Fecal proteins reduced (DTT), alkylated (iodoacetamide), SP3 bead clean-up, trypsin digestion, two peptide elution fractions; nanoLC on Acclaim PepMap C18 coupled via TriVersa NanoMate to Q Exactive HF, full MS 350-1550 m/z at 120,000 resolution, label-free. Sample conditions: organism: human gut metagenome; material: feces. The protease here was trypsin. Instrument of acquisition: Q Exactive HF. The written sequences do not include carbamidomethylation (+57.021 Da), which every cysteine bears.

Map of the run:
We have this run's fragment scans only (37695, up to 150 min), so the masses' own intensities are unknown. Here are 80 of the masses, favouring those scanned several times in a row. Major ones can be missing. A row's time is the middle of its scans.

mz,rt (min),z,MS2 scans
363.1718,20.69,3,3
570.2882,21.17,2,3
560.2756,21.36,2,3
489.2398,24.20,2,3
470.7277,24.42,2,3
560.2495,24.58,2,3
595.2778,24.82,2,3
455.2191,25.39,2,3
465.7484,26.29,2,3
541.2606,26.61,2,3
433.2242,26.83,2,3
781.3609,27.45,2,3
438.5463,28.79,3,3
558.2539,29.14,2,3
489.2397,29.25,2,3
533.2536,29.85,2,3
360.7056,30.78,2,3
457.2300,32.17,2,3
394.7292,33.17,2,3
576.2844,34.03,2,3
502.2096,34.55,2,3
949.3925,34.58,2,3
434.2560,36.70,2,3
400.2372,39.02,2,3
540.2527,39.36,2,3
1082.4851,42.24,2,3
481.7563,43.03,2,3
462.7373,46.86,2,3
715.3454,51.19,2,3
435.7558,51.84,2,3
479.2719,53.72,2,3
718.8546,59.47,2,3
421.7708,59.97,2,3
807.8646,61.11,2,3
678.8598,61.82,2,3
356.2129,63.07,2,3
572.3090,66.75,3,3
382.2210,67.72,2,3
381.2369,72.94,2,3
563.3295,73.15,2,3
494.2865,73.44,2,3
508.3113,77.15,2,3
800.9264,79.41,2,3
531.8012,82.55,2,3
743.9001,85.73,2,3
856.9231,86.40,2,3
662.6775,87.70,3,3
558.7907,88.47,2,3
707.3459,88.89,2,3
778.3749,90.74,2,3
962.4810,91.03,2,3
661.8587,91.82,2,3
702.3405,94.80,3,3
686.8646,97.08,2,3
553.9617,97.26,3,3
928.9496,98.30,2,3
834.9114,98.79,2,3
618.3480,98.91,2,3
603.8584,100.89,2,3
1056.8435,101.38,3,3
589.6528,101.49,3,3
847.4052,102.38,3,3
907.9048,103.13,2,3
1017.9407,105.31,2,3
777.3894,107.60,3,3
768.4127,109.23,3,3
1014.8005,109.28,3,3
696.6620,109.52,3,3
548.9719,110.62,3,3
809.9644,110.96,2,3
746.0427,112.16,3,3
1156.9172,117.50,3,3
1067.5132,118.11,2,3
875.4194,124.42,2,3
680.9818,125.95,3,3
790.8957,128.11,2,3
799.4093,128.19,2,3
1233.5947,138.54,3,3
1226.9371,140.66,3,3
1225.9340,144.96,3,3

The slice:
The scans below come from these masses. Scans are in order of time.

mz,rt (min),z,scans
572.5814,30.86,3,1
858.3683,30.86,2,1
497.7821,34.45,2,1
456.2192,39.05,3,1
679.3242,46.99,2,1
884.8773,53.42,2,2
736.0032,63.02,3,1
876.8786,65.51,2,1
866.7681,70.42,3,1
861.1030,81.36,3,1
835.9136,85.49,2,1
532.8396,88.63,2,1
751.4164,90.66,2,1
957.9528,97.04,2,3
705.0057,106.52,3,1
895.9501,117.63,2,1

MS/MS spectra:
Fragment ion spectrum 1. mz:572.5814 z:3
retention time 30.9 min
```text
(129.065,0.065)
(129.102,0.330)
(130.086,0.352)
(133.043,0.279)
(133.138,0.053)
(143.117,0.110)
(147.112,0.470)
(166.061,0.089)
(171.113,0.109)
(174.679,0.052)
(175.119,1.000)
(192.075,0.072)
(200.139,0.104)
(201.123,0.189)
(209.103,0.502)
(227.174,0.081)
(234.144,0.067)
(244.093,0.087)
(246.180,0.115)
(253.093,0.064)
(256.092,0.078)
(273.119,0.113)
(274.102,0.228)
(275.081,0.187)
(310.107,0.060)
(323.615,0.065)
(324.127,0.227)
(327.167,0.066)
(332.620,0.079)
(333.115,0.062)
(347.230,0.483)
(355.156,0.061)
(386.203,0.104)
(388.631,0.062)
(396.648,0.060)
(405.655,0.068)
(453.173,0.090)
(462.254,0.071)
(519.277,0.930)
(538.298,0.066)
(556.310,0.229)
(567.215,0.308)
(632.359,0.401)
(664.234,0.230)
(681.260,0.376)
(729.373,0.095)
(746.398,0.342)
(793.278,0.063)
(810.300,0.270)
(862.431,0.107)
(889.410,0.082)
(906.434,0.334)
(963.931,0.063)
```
Call: AHDENNECNIGDTVK
Confidence: very high, 99%
Peak annotations: 147.112 y(1)+ | 246.180 y(2)+ | 347.230 y(3)+ | 462.254 y(4)+ | 519.277 y(5)+ | 632.359 y(6)+ | 746.398 y(7)+ | 906.434 y(8)+ | 209.103 b(2)+ | 324.127 b(3)+ | 453.173 b(4)+ | 567.215 b(5)+ | 681.260 b(6)+ | 810.300 b(7)+ | 405.655 b(7)++ | 129.102 y(1)-H2O+ | 130.086 y(1)-NH3+ | 729.373 y(7)-NH3+ | 889.410 y(8)-NH3+ | 664.234 b(6)-NH3+ | 332.620 b(6)-NH3++ | 793.278 b(7)-NH3+ | 396.648 b(7)-H2O++ | 143.117 IG-CO internal | 171.113 IG internal | 201.123 TV internal | 244.093 EN internal | 253.093 HD internal | 256.092 GDT-H2O internal | 274.102 GDT internal | 275.081 CN internal | 133.043 imm C(cam)

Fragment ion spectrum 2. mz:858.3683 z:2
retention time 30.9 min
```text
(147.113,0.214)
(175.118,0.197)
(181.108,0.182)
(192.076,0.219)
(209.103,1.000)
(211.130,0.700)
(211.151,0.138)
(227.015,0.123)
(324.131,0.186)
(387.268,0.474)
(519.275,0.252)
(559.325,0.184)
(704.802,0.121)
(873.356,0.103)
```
The same neutral mass as scan 1, at another charge and at about the same time. Recurring here: that scan's b(2)+, b(3)+, y(1)+ and y(5)+.
Call: AHDENNECNIGDTVK
Confidence: high, 90%
Peak annotations: 147.113 y(1)+ | 519.275 y(5)+ | 209.103 b(2)+ | 324.131 b(3)+ | 181.108 a(2)+

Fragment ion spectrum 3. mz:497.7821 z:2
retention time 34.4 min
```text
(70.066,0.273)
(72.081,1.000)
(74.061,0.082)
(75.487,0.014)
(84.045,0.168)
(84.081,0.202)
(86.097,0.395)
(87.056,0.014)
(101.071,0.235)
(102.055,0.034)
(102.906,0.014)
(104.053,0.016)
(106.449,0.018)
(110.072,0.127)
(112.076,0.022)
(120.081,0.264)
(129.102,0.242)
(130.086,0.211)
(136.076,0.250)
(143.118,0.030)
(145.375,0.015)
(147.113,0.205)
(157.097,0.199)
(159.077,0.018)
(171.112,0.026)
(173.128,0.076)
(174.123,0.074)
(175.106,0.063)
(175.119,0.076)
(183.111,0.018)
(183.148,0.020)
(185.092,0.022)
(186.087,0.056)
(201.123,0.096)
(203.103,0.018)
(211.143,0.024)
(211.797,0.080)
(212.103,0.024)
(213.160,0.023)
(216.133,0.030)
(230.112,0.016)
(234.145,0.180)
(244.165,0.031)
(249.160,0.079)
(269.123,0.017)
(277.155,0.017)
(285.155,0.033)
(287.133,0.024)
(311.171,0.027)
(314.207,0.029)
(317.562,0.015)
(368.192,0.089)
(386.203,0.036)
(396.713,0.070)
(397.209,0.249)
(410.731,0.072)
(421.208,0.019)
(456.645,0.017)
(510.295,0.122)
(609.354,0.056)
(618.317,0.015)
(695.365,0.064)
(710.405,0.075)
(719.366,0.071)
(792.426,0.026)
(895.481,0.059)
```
Call: VGQTVIYSK
Confidence: very high, 99%
Peak annotations: 147.113 y(1)+ | 234.145 y(2)+ | 397.209 y(3)+ | 510.295 y(4)+ | 609.354 y(5)+ | 710.405 y(6)+ | 895.481 y(8)+ | 157.097 b(2)+ | 285.155 b(3)+ | 386.203 b(4)+ | 130.086 y(1)-NH3+ | 216.133 y(2)-H2O+ | 410.731 y(7)-H2O++ | 368.192 b(4)-H2O+ | 129.102 a(2)+ | 173.128 TV-CO internal | 183.111 TV-H2O internal | 186.087 GQ internal | 201.123 TV internal | 212.103 QT-H2O internal | 213.160 VI internal | 230.112 QT internal | 249.160 IY-CO internal | 269.123 GQT-H2O internal | 277.155 IY internal | 287.133 GQT internal | 314.207 TVI internal | 72.081 imm V | 74.061 imm T | 84.045 imm Q-NH3 | 84.081 imm K-NH3 | 86.097 imm L/I | 101.071 imm Q | 136.076 imm Y

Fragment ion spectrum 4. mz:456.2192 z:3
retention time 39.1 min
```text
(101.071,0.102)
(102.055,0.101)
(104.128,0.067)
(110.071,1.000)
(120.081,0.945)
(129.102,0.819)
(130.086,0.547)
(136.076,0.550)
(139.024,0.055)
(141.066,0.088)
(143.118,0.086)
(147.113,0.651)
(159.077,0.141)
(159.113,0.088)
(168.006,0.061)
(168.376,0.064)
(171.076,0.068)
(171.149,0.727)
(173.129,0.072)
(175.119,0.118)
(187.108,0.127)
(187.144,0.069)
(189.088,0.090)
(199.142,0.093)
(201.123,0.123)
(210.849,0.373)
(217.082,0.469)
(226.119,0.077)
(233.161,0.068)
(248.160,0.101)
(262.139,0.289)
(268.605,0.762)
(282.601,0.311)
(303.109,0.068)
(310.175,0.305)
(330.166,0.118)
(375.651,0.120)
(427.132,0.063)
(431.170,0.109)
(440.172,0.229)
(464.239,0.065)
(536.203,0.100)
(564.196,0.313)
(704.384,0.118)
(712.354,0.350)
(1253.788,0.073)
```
Call: HECHVSELIDK
Confidence: very high, 99%
Peak annotations: 147.113 y(1)+ | 262.139 y(2)+ | 704.384 y(6)+ | 427.132 b(3)+ | 564.196 b(4)+ | 282.601 b(4)++ | 375.651 b(6)++ | 440.172 b(7)++ | 129.102 y(1)-H2O+ | 130.086 y(1)-NH3+ | 431.170 b(7)-H2O++ | 536.203 a(4)+ | 330.166 SEL internal | 102.055 imm E | 110.071 imm H

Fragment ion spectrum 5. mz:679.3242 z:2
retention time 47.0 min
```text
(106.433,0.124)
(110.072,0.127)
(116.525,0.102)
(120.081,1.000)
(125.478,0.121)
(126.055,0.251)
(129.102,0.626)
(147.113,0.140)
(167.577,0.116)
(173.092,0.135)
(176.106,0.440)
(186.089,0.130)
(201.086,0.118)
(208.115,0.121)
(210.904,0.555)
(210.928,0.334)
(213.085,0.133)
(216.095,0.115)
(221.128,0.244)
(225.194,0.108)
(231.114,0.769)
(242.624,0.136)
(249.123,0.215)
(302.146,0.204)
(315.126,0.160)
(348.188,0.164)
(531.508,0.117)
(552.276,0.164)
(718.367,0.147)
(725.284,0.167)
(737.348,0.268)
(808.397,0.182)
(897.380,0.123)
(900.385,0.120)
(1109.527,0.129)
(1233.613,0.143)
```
Call: FTATEAGQGFSNK
Confidence: high, 90%
Peak annotations: 147.113 y(1)+ | 348.188 y(3)+ | 552.276 y(5)+ | 737.348 y(7)+ | 808.397 y(8)+ | 1109.527 y(11)+ | 249.123 b(2)+ | 129.102 y(1)-H2O+ | 231.114 b(2)-H2O+ | 302.146 b(3)-H2O+ | 221.128 a(2)+ | 173.092 TA internal | 201.086 EA internal | 120.081 imm F

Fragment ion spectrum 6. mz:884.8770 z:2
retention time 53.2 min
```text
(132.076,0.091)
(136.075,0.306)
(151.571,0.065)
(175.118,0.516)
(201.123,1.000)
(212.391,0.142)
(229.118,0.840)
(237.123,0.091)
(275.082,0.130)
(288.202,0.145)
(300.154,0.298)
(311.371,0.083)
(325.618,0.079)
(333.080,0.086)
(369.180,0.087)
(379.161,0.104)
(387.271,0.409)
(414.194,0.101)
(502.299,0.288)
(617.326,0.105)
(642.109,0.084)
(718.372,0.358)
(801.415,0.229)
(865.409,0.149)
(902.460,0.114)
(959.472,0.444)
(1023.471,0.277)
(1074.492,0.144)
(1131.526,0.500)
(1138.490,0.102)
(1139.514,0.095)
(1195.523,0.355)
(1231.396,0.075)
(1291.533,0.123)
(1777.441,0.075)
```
Call: DLANCGDGTM[Oxidation]TDDVIR
Confidence: very high, 99%
Peak annotations: 175.118 y(1)+ | 288.202 y(2)+ | 387.271 y(3)+ | 502.299 y(4)+ | 617.326 y(5)+ | 718.372 y(6)+ | 865.409 y(7)+ | 1023.471 y(9)+ | 1138.490 y(10)+ | 1195.523 y(11)+ | 229.118 b(2)+ | 300.154 b(3)+ | 414.194 b(4)+ | 902.460 y(8)-CH4SO+ | 959.472 y(9)-CH4SO+ | 1131.526 y(11)-CH4SO+ | 201.123 a(2)+ | 275.082 NC internal

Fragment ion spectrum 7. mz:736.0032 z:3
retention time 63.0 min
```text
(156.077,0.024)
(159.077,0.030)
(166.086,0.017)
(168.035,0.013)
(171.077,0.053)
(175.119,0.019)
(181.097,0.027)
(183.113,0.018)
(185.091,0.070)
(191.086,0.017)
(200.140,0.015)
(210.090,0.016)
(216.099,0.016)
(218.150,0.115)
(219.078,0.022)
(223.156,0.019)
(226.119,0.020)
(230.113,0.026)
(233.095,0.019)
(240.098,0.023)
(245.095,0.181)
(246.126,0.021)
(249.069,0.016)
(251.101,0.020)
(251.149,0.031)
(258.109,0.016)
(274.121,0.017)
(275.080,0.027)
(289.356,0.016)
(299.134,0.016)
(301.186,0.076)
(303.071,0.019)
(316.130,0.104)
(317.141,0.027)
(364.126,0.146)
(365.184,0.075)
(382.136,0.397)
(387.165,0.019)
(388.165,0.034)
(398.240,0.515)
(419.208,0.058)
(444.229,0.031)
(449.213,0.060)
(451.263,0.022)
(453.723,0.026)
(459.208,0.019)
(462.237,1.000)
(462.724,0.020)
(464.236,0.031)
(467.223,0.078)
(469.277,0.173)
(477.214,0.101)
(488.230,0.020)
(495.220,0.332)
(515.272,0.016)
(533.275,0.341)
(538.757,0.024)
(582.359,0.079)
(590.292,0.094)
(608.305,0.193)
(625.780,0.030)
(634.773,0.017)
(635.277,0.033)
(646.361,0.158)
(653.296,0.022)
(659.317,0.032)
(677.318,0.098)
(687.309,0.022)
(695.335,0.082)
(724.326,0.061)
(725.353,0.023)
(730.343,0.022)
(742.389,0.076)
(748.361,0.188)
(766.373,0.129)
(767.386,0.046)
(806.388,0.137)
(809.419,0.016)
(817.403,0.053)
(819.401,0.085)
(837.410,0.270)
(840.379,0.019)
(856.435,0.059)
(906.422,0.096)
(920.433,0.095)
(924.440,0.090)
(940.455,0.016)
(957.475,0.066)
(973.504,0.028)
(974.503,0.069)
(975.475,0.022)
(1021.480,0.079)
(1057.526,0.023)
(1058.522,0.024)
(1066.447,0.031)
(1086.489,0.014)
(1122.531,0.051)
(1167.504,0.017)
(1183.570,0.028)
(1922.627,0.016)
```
Call: EDHIISAASCTTNCLAPM[Oxidation]AK
Confidence: very high, 99%
Peak annotations: 218.150 y(2)+ | 365.184 y(3)+ | 462.237 y(4)+ | 533.275 y(5)+ | 646.361 y(6)+ | 806.388 y(7)+ | 920.433 y(8)+ | 1021.480 y(9)+ | 1122.531 y(10)+ | 382.136 b(3)+ | 495.220 b(4)+ | 608.305 b(5)+ | 695.335 b(6)+ | 766.373 b(7)+ | 837.410 b(8)+ | 419.208 b(8)++ | 924.440 b(9)+ | 462.724 b(9)++ | 200.140 y(2)-H2O+ | 301.186 y(3)-CH4SO+ | 398.240 y(4)-CH4SO+ | 444.229 y(4)-H2O+ | 469.277 y(5)-CH4SO+ | 582.359 y(6)-CH4SO+ | 742.389 y(7)-CH4SO+ | 856.435 y(8)-CH4SO+ | 957.475 y(9)-CH4SO+ | 1058.522 y(10)-CH4SO+ | 364.126 b(3)-H2O+ | 477.214 b(4)-H2O+ | 590.292 b(5)-H2O+ | 748.361 b(7)-H2O+ | 819.401 b(8)-H2O+ | 453.723 b(9)-H2O++ | 1167.504 b(11)-H2O+ | 467.223 a(4)+ | 809.419 a(8)+ | 159.077 SA internal | 191.086 M[Oxidation]A-CO internal | 216.099 TN internal | 219.078 M[Oxidation]A internal | 223.156 HI-CO internal | 230.113 SAA internal | 245.095 PM[Oxidation] internal | 246.126 CL-CO internal | 251.149 HI internal | 274.121 CL internal | 275.080 NC internal | 316.130 APM[Oxidation] internal | 388.165 NCL internal | 451.263 HIIS internal

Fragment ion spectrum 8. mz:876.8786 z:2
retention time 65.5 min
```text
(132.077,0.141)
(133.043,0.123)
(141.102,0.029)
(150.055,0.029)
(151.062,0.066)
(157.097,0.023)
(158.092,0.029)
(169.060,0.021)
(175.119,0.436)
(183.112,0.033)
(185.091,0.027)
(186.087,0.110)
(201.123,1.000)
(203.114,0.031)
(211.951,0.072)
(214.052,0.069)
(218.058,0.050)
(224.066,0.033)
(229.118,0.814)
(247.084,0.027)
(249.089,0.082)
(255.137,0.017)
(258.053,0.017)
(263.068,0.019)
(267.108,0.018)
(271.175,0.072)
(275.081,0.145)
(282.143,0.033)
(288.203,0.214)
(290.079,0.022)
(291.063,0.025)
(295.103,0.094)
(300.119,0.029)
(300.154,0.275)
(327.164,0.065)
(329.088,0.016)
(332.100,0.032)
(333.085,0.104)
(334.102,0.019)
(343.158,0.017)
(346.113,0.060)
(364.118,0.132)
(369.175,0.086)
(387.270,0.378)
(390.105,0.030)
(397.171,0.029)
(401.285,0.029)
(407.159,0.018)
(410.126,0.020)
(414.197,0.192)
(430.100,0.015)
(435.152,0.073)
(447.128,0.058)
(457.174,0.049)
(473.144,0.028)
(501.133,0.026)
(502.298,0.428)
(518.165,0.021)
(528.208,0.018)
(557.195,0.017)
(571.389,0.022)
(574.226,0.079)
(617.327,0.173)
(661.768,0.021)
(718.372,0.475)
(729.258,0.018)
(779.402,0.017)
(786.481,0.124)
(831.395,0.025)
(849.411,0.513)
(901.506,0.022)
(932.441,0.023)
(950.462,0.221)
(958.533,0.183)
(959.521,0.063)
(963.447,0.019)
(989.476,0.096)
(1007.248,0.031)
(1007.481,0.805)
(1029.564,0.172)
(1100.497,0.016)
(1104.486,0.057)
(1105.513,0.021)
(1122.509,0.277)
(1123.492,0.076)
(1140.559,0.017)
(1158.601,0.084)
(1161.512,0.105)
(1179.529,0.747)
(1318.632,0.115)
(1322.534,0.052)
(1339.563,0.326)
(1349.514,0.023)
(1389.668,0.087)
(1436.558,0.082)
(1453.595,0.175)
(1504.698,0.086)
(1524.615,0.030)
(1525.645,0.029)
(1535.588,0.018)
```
Against scan 6, the neutral mass is about 16.00 Da lighter. The peaks in common include that scan's b(3)+, b(4)+, y(1)+, y(2)+, y(3)+, y(4)+, y(5)+ and y(6)+. Moved by the same mass: scan 6's y(7)+ to 849.411, y(9)+ to 1007.481, y(10)+ to 1122.509, y(11)+ to 1179.529.
Call: DLANCGDGTMTDDVIR
Confidence: very high, 99%
Peak annotations: 175.119 y(1)+ | 288.203 y(2)+ | 387.270 y(3)+ | 502.298 y(4)+ | 617.327 y(5)+ | 718.372 y(6)+ | 849.411 y(7)+ | 950.462 y(8)+ | 1007.481 y(9)+ | 1122.509 y(10)+ | 1179.529 y(11)+ | 1339.563 y(12)+ | 1453.595 y(13)+ | 229.118 b(2)+ | 300.154 b(3)+ | 414.197 b(4)+ | 574.226 b(5)+ | 158.092 y(1)-NH3+ | 271.175 y(2)-NH3+ | 831.395 y(7)-H2O+ | 932.441 y(8)-H2O+ | 989.476 y(9)-H2O+ | 1161.512 y(11)-H2O+ | 1322.534 y(12)-NH3+ | 661.768 y(12)-NH3++ | 282.143 b(3)-H2O+ | 397.171 b(4)-NH3+ | 201.123 a(2)+ | 186.087 AN internal | 218.058 CG internal | 247.084 NC-CO internal | 275.081 NC internal | 332.100 NCG internal | 333.085 CGD internal | 390.105 CGDG internal | 447.128 NCGD internal | 133.043 imm C(cam)

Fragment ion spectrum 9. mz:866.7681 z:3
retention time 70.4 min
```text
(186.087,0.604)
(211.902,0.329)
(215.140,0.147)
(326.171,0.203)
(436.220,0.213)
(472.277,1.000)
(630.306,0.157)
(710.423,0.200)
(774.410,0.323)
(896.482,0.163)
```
Call: GQAPVNKDLATNEEVAADPVAAAM[Oxidation]AK picked at isotope +1
Confidence: low, 55%
Peak annotations: 436.220 y(4)+ | 774.410 y(8)+ | 630.306 y(13)++ | 186.087 b(2)+ | 710.423 y(8)-CH4SO+ | 896.482 y(10)-CH4SO+

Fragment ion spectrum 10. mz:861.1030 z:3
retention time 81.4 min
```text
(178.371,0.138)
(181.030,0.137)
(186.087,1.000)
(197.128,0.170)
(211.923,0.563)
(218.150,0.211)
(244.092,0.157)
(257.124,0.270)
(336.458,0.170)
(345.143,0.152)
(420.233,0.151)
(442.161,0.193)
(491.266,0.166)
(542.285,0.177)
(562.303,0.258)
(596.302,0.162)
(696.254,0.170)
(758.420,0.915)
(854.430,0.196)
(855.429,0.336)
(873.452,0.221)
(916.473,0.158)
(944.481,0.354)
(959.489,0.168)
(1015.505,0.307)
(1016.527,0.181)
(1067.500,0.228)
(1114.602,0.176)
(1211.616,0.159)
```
Call: GQAPVNKDLATNEEVAADPVAAAMAK
Confidence: high, 90%
Peak annotations: 218.150 y(2)+ | 420.233 y(4)+ | 491.266 y(5)+ | 562.303 y(6)+ | 758.420 y(8)+ | 873.452 y(9)+ | 944.481 y(10)+ | 1015.505 y(11)+ | 1114.602 y(12)+ | 186.087 b(2)+ | 257.124 b(3)+ | 596.302 b(12)-H2O++ | 855.429 precursor-NH3+++ | 197.128 PV internal | 244.092 NE internal | 345.143 TNE internal

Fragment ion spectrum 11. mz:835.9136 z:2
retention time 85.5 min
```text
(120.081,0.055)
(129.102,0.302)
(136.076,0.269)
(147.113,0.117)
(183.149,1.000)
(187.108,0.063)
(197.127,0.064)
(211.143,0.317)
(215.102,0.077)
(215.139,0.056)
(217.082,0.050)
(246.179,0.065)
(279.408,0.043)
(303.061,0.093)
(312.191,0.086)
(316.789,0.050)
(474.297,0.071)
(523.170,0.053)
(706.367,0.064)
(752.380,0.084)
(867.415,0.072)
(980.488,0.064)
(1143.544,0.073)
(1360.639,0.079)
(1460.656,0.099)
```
Call: PITSEYLDYDEVVK
Confidence: very high, 99%
Peak annotations: 147.113 y(1)+ | 246.179 y(2)+ | 474.297 y(4)+ | 752.380 y(6)+ | 867.415 y(7)+ | 980.488 y(8)+ | 1143.544 y(9)+ | 1460.656 y(12)+ | 211.143 b(2)+ | 312.191 b(3)+ | 129.102 y(1)-H2O+ | 183.149 a(2)+ | 197.127 IT-H2O internal | 215.139 IT internal | 217.082 SE internal | 136.076 imm Y

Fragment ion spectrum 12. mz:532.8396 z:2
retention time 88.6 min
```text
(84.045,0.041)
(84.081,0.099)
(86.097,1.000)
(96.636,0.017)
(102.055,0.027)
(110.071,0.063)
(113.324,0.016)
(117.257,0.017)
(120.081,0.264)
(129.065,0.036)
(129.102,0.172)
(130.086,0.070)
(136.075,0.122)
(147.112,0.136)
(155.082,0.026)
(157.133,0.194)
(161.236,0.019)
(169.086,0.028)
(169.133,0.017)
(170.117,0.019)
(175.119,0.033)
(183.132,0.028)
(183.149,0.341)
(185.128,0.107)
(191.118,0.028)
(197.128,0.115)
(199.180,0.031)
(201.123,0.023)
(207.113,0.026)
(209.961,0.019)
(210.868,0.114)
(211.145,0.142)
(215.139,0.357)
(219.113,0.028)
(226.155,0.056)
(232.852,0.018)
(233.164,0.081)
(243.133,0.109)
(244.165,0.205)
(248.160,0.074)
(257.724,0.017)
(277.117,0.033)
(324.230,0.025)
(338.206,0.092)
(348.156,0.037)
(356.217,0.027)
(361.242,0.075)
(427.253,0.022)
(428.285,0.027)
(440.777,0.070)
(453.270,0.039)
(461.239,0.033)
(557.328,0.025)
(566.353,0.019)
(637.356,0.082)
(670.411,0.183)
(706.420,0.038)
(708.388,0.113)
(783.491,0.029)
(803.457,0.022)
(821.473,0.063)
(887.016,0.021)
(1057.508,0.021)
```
Call: ALPIIEIAPK
Confidence: very high, 99%
Peak annotations: 147.112 y(1)+ | 244.165 y(2)+ | 428.285 y(4)+ | 557.328 y(5)+ | 670.411 y(6)+ | 783.491 y(7)+ | 440.777 y(8)++ | 185.128 b(2)+ | 129.102 y(1)-H2O+ | 130.086 y(1)-NH3+ | 226.155 y(2)-H2O+ | 157.133 a(2)+ | 338.206 IIE-H2O internal | 356.217 IIE internal | 427.253 IEIA internal | 453.270 PIIE internal | 566.353 PIIEI internal | 84.045 imm E-H2O | 84.081 imm K-NH3 | 86.097 imm L/I | 102.055 imm E

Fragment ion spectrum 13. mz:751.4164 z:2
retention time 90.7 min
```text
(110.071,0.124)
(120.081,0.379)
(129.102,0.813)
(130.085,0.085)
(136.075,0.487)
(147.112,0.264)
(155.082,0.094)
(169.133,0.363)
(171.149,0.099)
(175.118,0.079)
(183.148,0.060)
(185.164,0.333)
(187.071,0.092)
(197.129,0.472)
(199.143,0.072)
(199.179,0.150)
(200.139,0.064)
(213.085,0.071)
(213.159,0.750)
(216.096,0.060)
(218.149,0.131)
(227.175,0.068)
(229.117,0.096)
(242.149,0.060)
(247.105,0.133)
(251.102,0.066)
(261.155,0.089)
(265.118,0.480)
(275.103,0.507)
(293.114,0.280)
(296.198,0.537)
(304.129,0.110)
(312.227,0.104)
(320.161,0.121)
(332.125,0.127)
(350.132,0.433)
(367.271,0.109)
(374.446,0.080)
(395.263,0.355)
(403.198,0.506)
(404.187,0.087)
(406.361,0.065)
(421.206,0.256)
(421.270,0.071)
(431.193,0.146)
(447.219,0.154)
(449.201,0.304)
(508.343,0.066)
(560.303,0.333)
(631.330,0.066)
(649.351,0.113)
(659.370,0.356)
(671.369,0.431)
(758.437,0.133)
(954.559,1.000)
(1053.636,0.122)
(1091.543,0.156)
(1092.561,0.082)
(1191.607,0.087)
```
Call: EYGVVPVVVLNDAK
Confidence: very high, 99%
Peak annotations: 147.112 y(1)+ | 218.149 y(2)+ | 447.219 y(4)+ | 560.303 y(5)+ | 659.370 y(6)+ | 758.437 y(7)+ | 954.559 y(9)+ | 1053.636 y(10)+ | 293.114 b(2)+ | 350.132 b(3)+ | 449.201 b(4)+ | 129.102 y(1)-H2O+ | 130.085 y(1)-NH3+ | 200.139 y(2)-H2O+ | 275.103 b(2)-H2O+ | 332.125 b(3)-H2O+ | 431.193 b(4)-H2O+ | 265.118 a(2)+ | 421.206 a(4)+ | 169.133 VP-CO internal | 171.149 VV-CO internal | 185.164 VL-CO internal | 187.071 DA internal | 197.129 VP internal | 199.143 VV internal | 213.159 VL internal | 296.198 VVP internal | 312.227 VVL internal | 320.161 YGV internal | 395.263 VVPV internal | 136.075 imm Y

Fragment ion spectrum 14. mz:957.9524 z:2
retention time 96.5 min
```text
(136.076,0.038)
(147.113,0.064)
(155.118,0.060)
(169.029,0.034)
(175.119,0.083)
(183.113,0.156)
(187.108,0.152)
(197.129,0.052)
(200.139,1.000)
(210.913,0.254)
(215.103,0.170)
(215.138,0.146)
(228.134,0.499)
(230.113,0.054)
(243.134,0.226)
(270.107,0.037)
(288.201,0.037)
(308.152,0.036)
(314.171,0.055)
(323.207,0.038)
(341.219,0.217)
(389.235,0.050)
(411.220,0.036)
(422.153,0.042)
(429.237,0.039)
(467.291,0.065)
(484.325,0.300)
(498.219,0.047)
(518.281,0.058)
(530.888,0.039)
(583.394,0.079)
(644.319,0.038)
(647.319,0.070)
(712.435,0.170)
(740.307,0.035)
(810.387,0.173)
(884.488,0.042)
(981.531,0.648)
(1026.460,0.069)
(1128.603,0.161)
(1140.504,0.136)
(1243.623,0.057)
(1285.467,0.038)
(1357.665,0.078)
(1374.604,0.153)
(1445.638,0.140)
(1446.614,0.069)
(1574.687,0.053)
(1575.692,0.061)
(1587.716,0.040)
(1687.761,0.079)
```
Call: NILEASFNTDYEEIEK
Confidence: very high, 99%
Peak annotations: 147.113 y(1)+ | 389.235 y(3)+ | 518.281 y(4)+ | 647.319 y(5)+ | 810.387 y(6)+ | 1026.460 y(8)+ | 1140.504 y(9)+ | 1374.604 y(11)+ | 1445.638 y(12)+ | 1574.687 y(13)+ | 1687.761 y(14)+ | 228.134 b(2)+ | 341.219 b(3)+ | 323.207 b(3)-H2O+ | 200.139 a(2)+ | 215.138 LE-CO internal | 243.134 LE internal | 314.171 LEA internal | 422.153 YEE internal | 136.076 imm Y | 1575.692 y(13)+ iso1

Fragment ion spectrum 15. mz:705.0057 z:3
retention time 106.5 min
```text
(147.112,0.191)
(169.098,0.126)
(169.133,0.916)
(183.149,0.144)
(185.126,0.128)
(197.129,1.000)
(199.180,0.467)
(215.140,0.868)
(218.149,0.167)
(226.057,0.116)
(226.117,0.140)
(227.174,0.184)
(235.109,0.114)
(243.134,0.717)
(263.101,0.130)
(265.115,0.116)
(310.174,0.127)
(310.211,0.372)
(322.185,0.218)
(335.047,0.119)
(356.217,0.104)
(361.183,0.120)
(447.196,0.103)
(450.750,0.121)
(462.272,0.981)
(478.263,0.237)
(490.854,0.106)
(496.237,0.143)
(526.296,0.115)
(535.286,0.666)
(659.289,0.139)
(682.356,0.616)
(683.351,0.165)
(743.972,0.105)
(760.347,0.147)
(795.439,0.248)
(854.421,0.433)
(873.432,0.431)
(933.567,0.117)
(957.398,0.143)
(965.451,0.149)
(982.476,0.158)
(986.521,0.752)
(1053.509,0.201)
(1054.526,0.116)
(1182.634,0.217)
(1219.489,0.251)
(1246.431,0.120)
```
Call: AIHANYGDDFDVLFGPAYK
Confidence: very high, 99%
Peak annotations: 147.112 y(1)+ | 310.174 y(2)+ | 478.263 y(4)+ | 535.286 y(5)+ | 682.356 y(6)+ | 795.439 y(7)+ | 185.126 b(2)+ | 322.185 b(3)+ | 957.398 b(9)+ | 1219.489 b(11)+ | 226.117 GPA internal
Further peaks fit a co-eluting peptide: ILPVIITYYADK/2 at m/z 704.91, with 227.174 b(2)+ | 496.237 y(4)+ | 760.347 y(6)+ | 873.432 y(7)+ | 1182.634 y(10)+

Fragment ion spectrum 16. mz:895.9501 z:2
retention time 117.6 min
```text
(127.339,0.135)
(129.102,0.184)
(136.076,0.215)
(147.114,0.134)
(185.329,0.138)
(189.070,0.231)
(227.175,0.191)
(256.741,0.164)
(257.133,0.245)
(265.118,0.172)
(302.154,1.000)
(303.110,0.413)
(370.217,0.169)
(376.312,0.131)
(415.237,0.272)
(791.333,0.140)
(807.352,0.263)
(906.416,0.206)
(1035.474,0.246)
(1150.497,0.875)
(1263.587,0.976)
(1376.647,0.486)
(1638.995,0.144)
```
Call: GMLLLIDEVQTGWCR
Confidence: very high, 99%
Peak annotations: 807.352 y(6)+ | 906.416 y(7)+ | 1035.474 y(8)+ | 1150.497 y(9)+ | 1263.587 y(10)+ | 1376.647 y(11)+ | 189.070 b(2)+ | 302.154 b(3)+ | 415.237 b(4)+ | 227.175 LL internal

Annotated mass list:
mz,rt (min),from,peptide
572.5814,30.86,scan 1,AHDENNECNIGDTVK
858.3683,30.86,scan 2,AHDENNECNIGDTVK
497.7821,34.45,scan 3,VGQTVIYSK
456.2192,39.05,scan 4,HECHVSELIDK
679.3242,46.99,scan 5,FTATEAGQGFSNK
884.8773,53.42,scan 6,DLANCGDGTM[Oxidation]TDDVIR
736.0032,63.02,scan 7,EDHIISAASCTTNCLAPM[Oxidation]AK
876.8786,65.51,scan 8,DLANCGDGTMTDDVIR
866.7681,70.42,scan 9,GQAPVNKDLATNEEVAADPVAAAM[Oxidation]AK picked at isotope +1 (uncertain)
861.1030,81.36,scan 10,GQAPVNKDLATNEEVAADPVAAAMAK
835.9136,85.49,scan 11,PITSEYLDYDEVVK
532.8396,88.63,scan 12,ALPIIEIAPK
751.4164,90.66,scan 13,EYGVVPVVVLNDAK
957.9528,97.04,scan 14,NILEASFNTDYEEIEK
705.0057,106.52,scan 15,AIHANYGDDFDVLFGPAYK
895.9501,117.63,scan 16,GMLLLIDEVQTGWCR